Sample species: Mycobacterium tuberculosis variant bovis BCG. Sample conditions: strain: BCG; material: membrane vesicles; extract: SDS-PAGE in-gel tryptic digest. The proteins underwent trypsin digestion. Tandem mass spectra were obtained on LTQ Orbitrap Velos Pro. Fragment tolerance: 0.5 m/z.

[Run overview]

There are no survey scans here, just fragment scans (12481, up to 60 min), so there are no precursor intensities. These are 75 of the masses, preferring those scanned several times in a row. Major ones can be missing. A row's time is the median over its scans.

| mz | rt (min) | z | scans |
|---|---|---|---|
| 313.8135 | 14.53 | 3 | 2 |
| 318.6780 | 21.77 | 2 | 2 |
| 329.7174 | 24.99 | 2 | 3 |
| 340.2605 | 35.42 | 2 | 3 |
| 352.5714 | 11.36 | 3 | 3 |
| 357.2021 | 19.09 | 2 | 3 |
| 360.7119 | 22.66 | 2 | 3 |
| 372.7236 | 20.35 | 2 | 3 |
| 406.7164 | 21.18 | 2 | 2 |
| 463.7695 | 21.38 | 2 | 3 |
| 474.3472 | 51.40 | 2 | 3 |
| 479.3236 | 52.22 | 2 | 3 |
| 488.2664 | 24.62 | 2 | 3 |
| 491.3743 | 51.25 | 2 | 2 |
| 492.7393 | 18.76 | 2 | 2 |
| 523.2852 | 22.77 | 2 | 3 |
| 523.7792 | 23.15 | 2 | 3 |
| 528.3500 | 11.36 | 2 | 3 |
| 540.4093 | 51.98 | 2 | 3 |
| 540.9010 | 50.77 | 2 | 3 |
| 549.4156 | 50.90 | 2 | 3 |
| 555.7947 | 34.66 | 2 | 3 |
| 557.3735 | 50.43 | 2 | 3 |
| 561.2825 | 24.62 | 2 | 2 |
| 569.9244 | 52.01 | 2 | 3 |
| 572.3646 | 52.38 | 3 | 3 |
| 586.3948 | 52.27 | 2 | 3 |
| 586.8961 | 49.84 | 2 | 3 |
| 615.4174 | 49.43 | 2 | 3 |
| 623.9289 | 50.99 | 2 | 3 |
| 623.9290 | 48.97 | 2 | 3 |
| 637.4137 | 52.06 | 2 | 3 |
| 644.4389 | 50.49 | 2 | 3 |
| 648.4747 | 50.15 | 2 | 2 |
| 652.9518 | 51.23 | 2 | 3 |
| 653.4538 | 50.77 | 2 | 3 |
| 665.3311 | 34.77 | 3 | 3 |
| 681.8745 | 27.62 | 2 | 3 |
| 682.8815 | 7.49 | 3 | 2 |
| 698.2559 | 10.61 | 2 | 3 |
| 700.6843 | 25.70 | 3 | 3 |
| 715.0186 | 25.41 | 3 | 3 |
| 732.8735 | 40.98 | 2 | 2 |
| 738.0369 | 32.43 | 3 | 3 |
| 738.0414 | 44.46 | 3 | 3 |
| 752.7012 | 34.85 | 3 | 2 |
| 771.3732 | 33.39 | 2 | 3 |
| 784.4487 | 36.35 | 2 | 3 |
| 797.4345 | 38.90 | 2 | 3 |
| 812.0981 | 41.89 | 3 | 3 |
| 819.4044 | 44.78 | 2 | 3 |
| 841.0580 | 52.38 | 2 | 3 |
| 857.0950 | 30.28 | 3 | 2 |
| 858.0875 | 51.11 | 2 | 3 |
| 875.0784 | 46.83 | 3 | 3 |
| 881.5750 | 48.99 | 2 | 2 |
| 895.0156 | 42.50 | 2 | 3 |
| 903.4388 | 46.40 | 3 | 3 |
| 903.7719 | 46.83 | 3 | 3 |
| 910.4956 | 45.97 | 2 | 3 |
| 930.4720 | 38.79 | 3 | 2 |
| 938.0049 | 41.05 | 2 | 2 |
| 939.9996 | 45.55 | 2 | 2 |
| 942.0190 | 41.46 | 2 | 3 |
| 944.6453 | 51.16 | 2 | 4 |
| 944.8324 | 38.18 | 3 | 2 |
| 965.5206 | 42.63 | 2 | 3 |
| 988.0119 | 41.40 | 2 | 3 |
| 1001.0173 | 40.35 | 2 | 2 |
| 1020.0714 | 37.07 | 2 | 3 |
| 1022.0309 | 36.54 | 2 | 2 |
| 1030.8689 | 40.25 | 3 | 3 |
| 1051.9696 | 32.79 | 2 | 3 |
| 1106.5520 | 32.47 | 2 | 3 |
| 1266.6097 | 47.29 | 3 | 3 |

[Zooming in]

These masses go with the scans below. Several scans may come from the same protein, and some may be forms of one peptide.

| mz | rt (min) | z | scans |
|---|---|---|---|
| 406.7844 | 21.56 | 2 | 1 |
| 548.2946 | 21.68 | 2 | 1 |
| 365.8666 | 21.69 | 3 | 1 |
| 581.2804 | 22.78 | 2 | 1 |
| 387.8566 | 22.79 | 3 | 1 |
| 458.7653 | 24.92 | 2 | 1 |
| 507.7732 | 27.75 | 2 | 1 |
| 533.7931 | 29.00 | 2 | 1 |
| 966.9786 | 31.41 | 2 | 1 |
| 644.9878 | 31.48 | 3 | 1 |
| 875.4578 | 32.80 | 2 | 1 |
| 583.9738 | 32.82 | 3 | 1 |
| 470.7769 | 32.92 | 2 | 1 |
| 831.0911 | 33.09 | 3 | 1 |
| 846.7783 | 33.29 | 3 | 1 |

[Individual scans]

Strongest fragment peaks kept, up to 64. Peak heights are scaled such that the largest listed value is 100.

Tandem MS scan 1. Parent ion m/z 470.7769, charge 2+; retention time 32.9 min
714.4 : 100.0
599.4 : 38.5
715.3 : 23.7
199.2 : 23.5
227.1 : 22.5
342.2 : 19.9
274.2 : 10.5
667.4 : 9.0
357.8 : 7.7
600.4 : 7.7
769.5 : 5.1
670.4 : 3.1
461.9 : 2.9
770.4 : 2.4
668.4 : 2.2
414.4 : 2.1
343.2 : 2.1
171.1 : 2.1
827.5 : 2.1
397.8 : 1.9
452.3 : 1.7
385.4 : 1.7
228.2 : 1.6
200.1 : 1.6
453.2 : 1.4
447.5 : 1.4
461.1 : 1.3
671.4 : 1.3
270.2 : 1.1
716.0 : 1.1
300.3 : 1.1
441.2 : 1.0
Assignments:
274.2,y2 +VR
599.4,y5 +PLD
714.4,y6 +D
357.8,y6++
827.5,y7 +I
414.4,y7++
227.1,b2 +LI
342.2,b3 +D
667.4,b6 +PLD
199.2,a2
461.9,parent-H2O++
600.4,y5 isotope
668.4,b6 isotope
715.3,y6 isotope
Putative peptide: LIDPLDVR (confidence 99%)
Source protein: Hydrophilic compounds import ATP-binding/permease protein BacA (bacA, P9WQI9)

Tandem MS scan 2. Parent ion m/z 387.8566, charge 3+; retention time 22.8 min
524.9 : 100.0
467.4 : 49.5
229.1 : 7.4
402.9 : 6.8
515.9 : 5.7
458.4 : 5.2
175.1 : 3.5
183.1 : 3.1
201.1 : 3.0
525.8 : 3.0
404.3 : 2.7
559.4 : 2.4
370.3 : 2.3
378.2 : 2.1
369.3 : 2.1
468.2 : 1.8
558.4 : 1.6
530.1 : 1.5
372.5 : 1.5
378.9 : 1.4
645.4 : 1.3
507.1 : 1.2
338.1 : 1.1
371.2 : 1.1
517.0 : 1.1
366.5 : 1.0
Assignments:
404.3,y3 +WAK
402.9,y6++ +ERD
467.4,y7++ +E
524.9,y8++ +D
229.1,b2 +LD
515.9,y8-H2O++
Putative peptide: LDEERDWAK (confidence 99%)
Source protein: Hydrophilic compounds import ATP-binding/permease protein BacA (bacA, P9WQI9)

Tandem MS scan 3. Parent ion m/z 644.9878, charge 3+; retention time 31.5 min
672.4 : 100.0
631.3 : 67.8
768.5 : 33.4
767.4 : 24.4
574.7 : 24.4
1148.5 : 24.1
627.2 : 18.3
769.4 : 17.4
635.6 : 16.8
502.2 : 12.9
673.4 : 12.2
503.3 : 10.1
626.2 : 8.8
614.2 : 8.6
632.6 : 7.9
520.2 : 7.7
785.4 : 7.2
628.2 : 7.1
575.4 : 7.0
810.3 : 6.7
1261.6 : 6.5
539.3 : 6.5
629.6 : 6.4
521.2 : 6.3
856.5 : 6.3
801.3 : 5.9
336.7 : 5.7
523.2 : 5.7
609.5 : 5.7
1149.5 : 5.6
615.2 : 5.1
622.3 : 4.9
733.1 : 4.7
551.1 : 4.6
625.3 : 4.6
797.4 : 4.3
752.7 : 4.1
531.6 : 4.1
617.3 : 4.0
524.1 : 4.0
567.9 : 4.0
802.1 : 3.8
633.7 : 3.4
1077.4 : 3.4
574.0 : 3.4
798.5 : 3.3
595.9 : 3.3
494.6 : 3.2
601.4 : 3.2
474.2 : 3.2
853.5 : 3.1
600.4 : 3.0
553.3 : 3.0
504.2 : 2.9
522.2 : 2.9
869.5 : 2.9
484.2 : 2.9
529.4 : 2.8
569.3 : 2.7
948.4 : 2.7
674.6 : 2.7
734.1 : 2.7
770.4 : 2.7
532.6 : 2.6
Assignments:
575.4,y5
672.4,y6 +P
336.7,y6++
785.4,y7 +I
856.5,y8 +A
600.4,y12++
474.2,b4
1077.4,b10
539.3,b10++
1148.5,b11 +A
574.7,b11++
1261.6,b12 +I
631.3,b12++
767.4,y7-H2O
768.5,y7-NH3
673.4,y6 isotope
769.4,y7-NH3 isotope
1149.5,b11 isotope
Putative peptide: DVVC(cam)YPNSAAAIPDATLR (confidence 90%)
Source protein: Hydrophilic compounds import ATP-binding/permease protein BacA (bacA, P9WQI9)

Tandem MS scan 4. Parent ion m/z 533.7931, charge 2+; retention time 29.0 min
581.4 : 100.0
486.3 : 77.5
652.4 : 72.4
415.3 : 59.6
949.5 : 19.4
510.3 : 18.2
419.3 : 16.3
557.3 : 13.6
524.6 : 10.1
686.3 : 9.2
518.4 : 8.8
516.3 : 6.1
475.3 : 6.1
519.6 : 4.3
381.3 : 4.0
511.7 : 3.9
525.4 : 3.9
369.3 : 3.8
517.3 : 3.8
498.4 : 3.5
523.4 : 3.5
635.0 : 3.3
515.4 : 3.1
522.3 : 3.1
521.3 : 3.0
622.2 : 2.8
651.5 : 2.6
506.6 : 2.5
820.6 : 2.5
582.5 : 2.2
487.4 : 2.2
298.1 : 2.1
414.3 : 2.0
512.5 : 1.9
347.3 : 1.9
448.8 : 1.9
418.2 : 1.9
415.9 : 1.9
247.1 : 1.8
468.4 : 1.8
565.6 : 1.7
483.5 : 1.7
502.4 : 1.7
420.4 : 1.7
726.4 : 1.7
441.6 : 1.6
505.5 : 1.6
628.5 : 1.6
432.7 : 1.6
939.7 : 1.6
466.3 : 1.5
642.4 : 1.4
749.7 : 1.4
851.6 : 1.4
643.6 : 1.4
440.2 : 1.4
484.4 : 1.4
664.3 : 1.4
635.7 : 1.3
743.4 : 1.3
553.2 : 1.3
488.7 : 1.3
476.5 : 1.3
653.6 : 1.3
Assignments:
415.3,y4
486.3,y5 +A
557.3,y6 +A
686.3,y7 +E
381.3,b4
510.3,b5 +E
581.4,b6 +A
652.4,b7 +A
820.6,b9 +PA
949.5,b10 +E
524.6,parent-H2O++
487.4,y5 isotope
582.5,b6 isotope
653.6,b7 isotope
Putative peptide: LAPVEAAPAEV (confidence 99%)
Source protein: Hydrophilic compounds import ATP-binding/permease protein BacA (bacA, P9WQI9)

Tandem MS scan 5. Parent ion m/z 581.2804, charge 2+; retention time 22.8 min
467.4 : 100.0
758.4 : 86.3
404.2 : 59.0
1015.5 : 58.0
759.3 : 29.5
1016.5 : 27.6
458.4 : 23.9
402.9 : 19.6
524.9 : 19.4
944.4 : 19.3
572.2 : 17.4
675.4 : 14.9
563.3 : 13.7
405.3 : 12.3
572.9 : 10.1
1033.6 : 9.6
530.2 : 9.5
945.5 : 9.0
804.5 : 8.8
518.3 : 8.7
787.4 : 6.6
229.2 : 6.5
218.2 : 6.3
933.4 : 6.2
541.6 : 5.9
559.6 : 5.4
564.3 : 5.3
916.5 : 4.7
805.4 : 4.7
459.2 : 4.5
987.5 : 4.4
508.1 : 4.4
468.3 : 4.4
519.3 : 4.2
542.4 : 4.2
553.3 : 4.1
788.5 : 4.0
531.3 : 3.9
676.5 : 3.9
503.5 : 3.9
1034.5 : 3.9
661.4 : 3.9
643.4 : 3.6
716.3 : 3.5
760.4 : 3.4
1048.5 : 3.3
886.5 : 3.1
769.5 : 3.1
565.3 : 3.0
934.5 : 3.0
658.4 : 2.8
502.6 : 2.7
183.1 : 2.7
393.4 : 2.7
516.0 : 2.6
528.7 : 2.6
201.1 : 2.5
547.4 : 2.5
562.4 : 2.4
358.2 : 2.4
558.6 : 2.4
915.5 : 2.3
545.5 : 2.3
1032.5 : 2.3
Same neutral mass as scan 2, at another charge and at about the same time. Recurring here: scan 2's b2, y3, y6++, y7++ and y8++.
Assignments:
218.2,y2 +AK
404.2,y3 +W
675.4,y5 +RD
804.5,y6 +E
402.9,y6++
933.4,y7 +E
467.4,y7++
1048.5,y8 +D
524.9,y8++
229.2,b2 +LD
358.2,b3 +E
643.4,b5 +ER
758.4,b6 +D
944.4,b7 +W
1015.5,b8 +A
658.4,y5-NH3
787.4,y6-NH3
915.5,y7-H2O
458.4,y7-H2O++
987.5,a8
572.2,parent-H2O++
405.3,y3 isotope
676.5,y5 isotope
759.3,b6 isotope
788.5,y6-NH3 isotope
805.4,y6 isotope
934.5,y7 isotope
945.5,b7 isotope
1016.5,b8 isotope
Putative peptide: LDEERDWAK (confidence 99%)
Source protein: Hydrophilic compounds import ATP-binding/permease protein BacA (bacA, P9WQI9)

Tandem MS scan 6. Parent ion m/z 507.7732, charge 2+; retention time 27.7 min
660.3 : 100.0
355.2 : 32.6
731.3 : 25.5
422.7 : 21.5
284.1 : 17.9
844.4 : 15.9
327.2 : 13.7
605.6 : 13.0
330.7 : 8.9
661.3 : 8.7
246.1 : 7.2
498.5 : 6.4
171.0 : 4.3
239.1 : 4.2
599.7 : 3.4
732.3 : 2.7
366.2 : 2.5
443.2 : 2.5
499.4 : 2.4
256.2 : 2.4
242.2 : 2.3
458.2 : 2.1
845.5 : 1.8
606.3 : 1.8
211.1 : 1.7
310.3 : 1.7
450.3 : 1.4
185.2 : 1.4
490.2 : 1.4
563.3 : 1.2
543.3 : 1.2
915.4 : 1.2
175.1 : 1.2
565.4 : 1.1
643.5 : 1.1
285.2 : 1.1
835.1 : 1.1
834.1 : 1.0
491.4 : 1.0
Assignments:
175.1,y1 +R
660.3,y5
330.7,y5++
731.3,y6 +A
366.2,y6++
844.4,y7 +L
422.7,y7++
458.2,y8++ +A
171.0,b2 +VA
284.1,b3 +L
355.2,b4 +A
256.2,a3
327.2,a4
661.3,y5 isotope
732.3,y6 isotope
845.5,y7 isotope
Putative peptide: VALAPLC(cam)DR (confidence 99%)
Source protein: Hydrophilic compounds import ATP-binding/permease protein BacA (bacA, P9WQI9)

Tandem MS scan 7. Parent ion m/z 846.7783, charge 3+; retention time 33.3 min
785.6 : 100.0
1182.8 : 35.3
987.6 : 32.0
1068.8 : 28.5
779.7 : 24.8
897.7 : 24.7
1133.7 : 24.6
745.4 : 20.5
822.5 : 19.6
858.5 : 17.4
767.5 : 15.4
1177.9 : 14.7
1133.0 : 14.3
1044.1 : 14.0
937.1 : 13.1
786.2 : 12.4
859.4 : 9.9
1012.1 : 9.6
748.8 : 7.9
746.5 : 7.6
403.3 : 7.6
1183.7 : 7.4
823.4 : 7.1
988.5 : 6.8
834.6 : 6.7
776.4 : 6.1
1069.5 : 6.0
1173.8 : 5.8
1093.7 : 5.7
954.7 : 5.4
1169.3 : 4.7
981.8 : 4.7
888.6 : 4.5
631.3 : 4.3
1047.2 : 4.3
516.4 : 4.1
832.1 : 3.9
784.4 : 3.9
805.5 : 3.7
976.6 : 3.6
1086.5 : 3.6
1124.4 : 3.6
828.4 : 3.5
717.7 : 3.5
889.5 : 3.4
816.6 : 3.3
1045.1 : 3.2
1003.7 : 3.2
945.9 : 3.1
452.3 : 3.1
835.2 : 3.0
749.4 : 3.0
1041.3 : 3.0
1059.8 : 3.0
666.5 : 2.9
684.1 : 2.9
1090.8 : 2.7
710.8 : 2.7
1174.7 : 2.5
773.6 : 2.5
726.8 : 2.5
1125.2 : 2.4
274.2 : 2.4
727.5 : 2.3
Assignments:
274.2,y2 +VR
403.3,y3 +E
516.4,y4 +I
631.3,y5 +D
745.4,y6 +N
858.5,y7 +L
987.6,y8 +E
1086.5,y9 +V
937.1,y16++
1044.1,y18++ +LT
1177.9,y21++ +PAV
785.6,y21+++
452.3,b5
666.5,b7 +LT
822.5,b8 +R
776.4,b15++
897.7,b17++ +EL
1012.1,b19++ +ND
1068.8,b20++ +I
1133.0,b21++ +E
1182.8,b22++ +V
805.5,b8-NH3
779.7,y21-H2O+++ or y21-NH3+++
746.5,y6 isotope
823.4,b8 isotope
859.4,y7 isotope
Putative peptide: ALPAVLTRPSDDESVELNDIEVR (confidence 99%)
Source protein: Hydrophilic compounds import ATP-binding/permease protein BacA (bacA, P9WQI9)

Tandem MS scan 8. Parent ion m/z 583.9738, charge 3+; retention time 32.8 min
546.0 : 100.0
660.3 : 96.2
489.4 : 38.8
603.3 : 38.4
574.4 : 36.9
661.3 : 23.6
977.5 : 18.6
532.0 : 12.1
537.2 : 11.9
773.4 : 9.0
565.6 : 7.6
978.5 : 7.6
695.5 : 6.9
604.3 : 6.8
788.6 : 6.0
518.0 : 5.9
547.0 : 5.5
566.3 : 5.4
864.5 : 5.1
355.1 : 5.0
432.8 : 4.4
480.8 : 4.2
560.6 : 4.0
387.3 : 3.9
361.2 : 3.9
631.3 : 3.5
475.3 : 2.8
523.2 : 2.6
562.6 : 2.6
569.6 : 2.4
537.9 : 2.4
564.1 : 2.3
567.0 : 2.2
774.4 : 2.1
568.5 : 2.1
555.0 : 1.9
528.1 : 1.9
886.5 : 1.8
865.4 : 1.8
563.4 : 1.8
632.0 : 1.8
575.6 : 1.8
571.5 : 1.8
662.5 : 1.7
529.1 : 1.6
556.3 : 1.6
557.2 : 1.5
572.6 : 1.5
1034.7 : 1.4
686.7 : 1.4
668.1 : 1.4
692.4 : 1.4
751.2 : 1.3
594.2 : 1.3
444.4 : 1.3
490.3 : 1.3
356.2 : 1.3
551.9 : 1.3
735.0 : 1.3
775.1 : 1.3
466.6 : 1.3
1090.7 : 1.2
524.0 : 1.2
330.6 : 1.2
Assignments:
361.2,y2 +WR
603.3,y5 +GGQ
660.3,y6 +G
773.4,y7 +L
387.3,y7++
864.5,b7
432.8,b7++
977.5,b8 +L
546.0,b9++ +L
574.4,b10++ +G
631.3,b12++ +GG
695.5,b13++ +Q
788.6,b14++ +W
489.4,b8++ or y3
537.2,b9-H2O++ or b9-NH3++
661.3,y6 isotope
774.4,y7 isotope
865.4,b7 isotope
978.5,b8 isotope
Putative peptide: LHENQLELLGGGQWR (confidence 99%)
Source protein: Hydrophilic compounds import ATP-binding/permease protein BacA (bacA, P9WQI9)

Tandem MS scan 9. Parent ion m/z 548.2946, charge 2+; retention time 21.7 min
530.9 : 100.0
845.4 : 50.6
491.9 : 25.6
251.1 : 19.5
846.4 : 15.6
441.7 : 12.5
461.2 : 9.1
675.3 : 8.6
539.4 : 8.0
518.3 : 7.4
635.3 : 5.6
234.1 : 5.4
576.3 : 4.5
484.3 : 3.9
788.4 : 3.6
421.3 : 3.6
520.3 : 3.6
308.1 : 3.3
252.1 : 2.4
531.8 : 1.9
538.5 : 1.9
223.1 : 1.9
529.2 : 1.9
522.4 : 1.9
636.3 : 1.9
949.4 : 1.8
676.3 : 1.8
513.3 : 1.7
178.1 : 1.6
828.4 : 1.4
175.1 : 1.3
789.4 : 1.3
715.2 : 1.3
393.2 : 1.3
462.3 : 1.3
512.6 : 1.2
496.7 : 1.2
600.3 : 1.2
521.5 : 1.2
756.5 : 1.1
Assignments:
461.2,y4
576.3,y5 +D
675.3,y6 +V
788.4,y7 +L
845.4,y8 +G
491.9,y9++ +H
251.1,b2 +LH
308.1,b3 +G
421.3,b4 +L
520.3,b5 +V
635.3,b6 +D
949.4,b9 +ANE
234.1,b2-NH3
539.4,parent-H2O++
462.3,y4 isotope
521.5,b5 isotope
636.3,b6 isotope
676.3,y6 isotope
789.4,y7 isotope
846.4,y8 isotope
Putative peptide: LHGLVDANEK (confidence 99%)
Source protein: Hydrophilic compounds import ATP-binding/permease protein BacA (bacA, P9WQI9)

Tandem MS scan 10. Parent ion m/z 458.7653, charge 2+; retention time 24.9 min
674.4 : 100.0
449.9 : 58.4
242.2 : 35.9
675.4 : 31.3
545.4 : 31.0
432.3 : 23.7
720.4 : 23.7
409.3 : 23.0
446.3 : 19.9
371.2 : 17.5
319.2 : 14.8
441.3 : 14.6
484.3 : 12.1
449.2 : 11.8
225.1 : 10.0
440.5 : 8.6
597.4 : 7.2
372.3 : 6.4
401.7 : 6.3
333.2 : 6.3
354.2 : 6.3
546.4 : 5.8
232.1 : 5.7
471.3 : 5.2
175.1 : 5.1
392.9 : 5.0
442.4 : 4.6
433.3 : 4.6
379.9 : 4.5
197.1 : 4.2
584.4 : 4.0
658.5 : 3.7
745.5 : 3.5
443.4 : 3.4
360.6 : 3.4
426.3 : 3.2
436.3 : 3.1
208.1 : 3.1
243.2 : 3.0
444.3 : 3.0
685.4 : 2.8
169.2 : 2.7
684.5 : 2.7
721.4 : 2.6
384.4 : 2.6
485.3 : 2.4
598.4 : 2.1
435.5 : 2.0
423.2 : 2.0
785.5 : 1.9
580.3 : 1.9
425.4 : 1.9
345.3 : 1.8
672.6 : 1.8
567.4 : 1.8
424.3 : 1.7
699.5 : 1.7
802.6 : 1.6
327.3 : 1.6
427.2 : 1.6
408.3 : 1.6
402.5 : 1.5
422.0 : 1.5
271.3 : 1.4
Assignments:
175.1,y1 +R
232.1,y2 +G
333.2,y3 +T
446.3,y4 +I
545.4,y5 +V
658.5,y6 +L
745.5,y7 +S
401.7,y8++ +G
471.3,b5
584.4,b6 +I
685.4,b7 +T
354.2,b4-H2O
449.9,parent-H2O++
546.4,y5 isotope
Putative peptide: (cam)-GGSLVITGR (confidence 80%); or LQEIISGR picked at isotope +1 (confidence 5%)
Source protein: Hydrophilic compounds import ATP-binding/permease protein BacA (bacA, P9WQI9), if the peptide is right

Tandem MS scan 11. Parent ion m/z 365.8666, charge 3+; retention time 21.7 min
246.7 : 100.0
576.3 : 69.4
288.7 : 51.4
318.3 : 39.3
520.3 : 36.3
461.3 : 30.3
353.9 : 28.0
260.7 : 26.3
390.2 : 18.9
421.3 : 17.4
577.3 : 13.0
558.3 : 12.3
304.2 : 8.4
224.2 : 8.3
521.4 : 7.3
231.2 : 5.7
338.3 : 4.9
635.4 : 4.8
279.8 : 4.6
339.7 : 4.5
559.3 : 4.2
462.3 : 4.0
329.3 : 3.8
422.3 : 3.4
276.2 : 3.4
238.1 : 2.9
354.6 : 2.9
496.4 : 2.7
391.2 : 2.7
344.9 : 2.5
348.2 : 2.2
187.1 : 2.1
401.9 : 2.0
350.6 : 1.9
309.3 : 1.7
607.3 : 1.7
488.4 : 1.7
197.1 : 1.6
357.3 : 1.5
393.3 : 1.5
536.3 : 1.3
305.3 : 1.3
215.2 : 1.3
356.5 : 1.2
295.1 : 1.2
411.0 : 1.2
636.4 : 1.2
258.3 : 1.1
The same neutral mass as scan 9, in a different charge state and at about the same time. The peaks in common include that scan's b4, b5, b6, y4 and y5.
Assignments:
276.2,y2 +EK
390.2,y3 +N
461.3,y4 +A
231.2,y4++
576.3,y5 +D
288.7,y5++
338.3,y6++ +V
421.3,b4
520.3,b5 +V
260.7,b5++
635.4,b6 +D
318.3,b6++
353.9,b7++ +A
558.3,y5-H2O
391.2,y3 isotope
422.3,b4 isotope
462.3,y4 isotope
521.4,b5 isotope
577.3,y5 isotope
636.4,b6 isotope
Putative peptide: LHGLVDANEK (confidence 99%)
Source protein: Hydrophilic compounds import ATP-binding/permease protein BacA (bacA, P9WQI9)

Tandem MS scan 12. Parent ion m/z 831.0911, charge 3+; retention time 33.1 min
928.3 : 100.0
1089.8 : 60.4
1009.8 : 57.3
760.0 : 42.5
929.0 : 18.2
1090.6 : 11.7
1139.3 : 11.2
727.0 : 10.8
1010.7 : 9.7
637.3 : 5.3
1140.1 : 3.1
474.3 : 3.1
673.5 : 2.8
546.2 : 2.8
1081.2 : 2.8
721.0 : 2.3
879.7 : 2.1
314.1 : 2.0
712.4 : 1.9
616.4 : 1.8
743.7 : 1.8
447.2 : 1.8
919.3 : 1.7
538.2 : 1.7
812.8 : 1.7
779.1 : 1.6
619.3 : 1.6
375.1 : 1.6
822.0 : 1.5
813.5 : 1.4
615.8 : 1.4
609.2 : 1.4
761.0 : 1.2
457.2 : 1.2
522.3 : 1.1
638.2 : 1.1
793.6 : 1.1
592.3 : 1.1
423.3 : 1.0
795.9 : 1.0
Assignments:
879.7,y17++
928.3,y18++ +P
1009.8,y19++ +Y
673.5,y19+++
1089.8,y20++ +C(cam)
727.0,y20+++
1139.3,y21++ +V
760.0,y21+++
314.1,b3 +DVV
637.3,b5 +C(cam)Y
638.2,b5 isotope
Putative peptide: DVVC(cam)YPNSAAAIPDATLRDTLTK (confidence 90%)
Source protein: Hydrophilic compounds import ATP-binding/permease protein BacA (bacA, P9WQI9)

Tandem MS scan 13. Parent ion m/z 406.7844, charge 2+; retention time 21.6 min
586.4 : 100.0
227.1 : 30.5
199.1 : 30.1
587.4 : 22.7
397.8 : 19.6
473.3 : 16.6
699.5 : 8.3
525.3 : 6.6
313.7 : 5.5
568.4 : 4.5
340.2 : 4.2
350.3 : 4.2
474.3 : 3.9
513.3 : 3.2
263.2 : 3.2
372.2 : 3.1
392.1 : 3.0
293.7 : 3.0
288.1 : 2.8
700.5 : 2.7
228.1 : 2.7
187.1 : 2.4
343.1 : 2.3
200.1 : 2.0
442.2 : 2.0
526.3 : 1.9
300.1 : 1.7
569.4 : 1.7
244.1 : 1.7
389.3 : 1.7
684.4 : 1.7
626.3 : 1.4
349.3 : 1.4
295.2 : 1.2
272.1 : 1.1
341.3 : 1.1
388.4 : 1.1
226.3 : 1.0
Assignments:
244.1,y2 +PK
372.2,y3 +K
473.3,y4 +T
586.4,y5 +L
293.7,y5++
699.5,y6 +L
350.3,y6++
227.1,b2 +IL
340.2,b3 +L
568.4,y5-H2O
199.1,a2
397.8,parent-H2O++
474.3,y4 isotope
587.4,y5 isotope
700.5,y6 isotope
Putative peptide: ILLTKPK (confidence 99%)
Source protein: Hydrophilic compounds import ATP-binding/permease protein BacA (bacA, P9WQI9)

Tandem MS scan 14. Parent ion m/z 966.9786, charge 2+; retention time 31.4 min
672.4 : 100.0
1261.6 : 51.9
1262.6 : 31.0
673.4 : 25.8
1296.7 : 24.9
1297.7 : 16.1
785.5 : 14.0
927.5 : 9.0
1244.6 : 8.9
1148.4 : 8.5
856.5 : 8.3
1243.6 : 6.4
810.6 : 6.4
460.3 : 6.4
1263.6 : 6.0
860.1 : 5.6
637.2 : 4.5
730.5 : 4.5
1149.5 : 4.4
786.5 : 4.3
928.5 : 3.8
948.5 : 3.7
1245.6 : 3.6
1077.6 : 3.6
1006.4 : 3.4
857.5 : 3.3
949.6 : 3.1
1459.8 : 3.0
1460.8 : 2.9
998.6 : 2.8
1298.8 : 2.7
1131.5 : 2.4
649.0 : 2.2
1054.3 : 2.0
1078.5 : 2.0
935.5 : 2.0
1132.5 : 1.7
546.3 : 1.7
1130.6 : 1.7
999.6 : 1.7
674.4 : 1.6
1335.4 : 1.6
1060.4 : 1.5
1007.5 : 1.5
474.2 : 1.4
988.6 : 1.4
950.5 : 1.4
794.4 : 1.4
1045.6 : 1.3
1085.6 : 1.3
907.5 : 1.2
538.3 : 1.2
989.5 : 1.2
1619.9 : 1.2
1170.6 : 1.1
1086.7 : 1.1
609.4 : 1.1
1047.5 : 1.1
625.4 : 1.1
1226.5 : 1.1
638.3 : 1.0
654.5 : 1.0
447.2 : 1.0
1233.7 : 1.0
The same neutral mass as scan 3, at another charge and at about the same time. Shared peaks include that scan's b10, b11, b12, y6, y7 and y8.
Assignments:
460.3,y4
672.4,y6 +PD
785.5,y7 +I
856.5,y8 +A
927.5,y9 +A
998.6,y10 +A
1296.7,y13 +PNS
649.0,y13++
1459.8,y14 +Y
730.5,y14++
810.6,y15++ +C(cam)
860.1,y16++ +V
637.2,b5
1006.4,b9
1077.6,b10 +A
1148.4,b11 +A
1261.6,b12 +I
1131.5,b11-NH3
1243.6,b12-H2O
1244.6,b12-NH3
638.3,b5 isotope
673.4,y6 isotope
786.5,y7 isotope
857.5,y8 isotope
928.5,y9 isotope
999.6,y10 isotope
1007.5,b9 isotope
1078.5,b10 isotope
1132.5,b11-NH3 isotope
1149.5,b11 isotope
1245.6,b12-NH3 isotope
1262.6,b12 isotope
1297.7,y13 isotope
1460.8,y14 isotope
Putative peptide: DVVC(cam)YPNSAAAIPDATLR (confidence 99%)
Source protein: Hydrophilic compounds import ATP-binding/permease protein BacA (bacA, P9WQI9)

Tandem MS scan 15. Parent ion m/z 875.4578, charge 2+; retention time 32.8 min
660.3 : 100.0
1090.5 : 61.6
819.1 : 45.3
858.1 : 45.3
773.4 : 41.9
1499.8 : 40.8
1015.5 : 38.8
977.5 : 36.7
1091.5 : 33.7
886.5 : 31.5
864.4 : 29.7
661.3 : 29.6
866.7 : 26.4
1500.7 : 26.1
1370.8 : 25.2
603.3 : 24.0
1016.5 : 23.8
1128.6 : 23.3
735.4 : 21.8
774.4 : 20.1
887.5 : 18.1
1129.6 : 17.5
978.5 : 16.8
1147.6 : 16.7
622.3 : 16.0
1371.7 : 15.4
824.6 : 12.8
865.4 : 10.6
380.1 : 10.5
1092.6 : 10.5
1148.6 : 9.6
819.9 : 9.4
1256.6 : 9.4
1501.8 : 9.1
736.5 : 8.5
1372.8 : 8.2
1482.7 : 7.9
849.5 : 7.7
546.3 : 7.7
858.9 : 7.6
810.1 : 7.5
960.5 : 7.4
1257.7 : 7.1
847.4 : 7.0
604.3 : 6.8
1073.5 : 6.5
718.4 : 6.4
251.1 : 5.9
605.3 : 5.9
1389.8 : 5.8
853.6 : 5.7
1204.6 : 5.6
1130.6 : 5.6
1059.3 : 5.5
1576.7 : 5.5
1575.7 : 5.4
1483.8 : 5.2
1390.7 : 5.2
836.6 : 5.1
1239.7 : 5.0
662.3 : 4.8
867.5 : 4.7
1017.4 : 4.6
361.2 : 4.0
The same neutral mass as scan 8, at another charge and at about the same time. Recurring here: scan 8's b7, b8, y2, y5, y6 and y7.
Assignments:
361.2,y2 +WR
546.3,y4 +GQ
603.3,y5 +G
660.3,y6 +G
773.4,y7 +L
886.5,y8 +L
1015.5,y9 +E
1128.6,y10 +L
1256.6,y11 +Q
1370.8,y12 +N
1499.8,y13 +E
819.1,y14++ +H
251.1,b2 +LH
380.1,b3 +E
622.3,b5 +NQ
735.4,b6 +L
864.4,b7 +E
977.5,b8 +L
1090.5,b9 +L
1147.6,b10 +G
1204.6,b11 +G
1389.8,b13 +GQ
1575.7,b14 +W
1239.7,y11-NH3
1482.7,y13-NH3
810.1,y14-H2O++
718.4,b6-NH3
847.4,b7-NH3
960.5,b8-NH3
1073.5,b9-NH3
866.7,parent-H2O++
661.3,y6 isotope
736.5,b6 isotope
774.4,y7 isotope
865.4,b7 isotope
887.5,y8 isotope
978.5,b8 isotope
1016.5,y9 isotope
1091.5,b9 isotope
1148.6,b10 isotope
1257.7,y11 isotope
1390.7,b13 isotope
1483.8,y13-NH3 isotope
1500.7,y13 isotope
1576.7,b14 isotope
Putative peptide: LHENQLELLGGGQWR (confidence 99%)
Source protein: Hydrophilic compounds import ATP-binding/permease protein BacA (bacA, P9WQI9)

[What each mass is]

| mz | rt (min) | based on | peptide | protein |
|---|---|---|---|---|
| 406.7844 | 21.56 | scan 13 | ILLTKPK | bacA |
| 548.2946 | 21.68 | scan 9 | LHGLVDANEK | bacA |
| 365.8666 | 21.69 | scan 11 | LHGLVDANEK | bacA |
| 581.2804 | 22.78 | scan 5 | LDEERDWAK | bacA |
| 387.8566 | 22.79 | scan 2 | LDEERDWAK | bacA |
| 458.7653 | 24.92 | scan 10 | (cam)-GGSLVITGR (uncertain) | bacA, if the peptide is right |
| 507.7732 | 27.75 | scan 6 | VALAPLC(cam)DR | bacA |
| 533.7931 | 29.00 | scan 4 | LAPVEAAPAEV | bacA |
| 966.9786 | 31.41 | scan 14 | DVVC(cam)YPNSAAAIPDATLR | bacA |
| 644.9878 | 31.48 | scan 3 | DVVC(cam)YPNSAAAIPDATLR | bacA |
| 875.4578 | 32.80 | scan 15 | LHENQLELLGGGQWR | bacA |
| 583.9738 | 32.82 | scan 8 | LHENQLELLGGGQWR | bacA |
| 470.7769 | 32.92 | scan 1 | LIDPLDVR | bacA |
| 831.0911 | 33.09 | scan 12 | DVVC(cam)YPNSAAAIPDATLRDTLTK | bacA |
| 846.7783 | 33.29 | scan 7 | ALPAVLTRPSDDESVELNDIEVR | bacA |

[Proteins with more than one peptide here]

- Scans 1, 2, 3, 4, 5, 6, 7, 8, 9, 11, 12, 13, 14 and 15: 10 peptides of Hydrophilic compounds import ATP-binding/permease protein BacA (bacA, P9WQI9). These scans cover residues 401-410, 413-435, 442-449, 509-549, 564-570 and 614-639 of its 639 residues. Scan 10 may belong here too.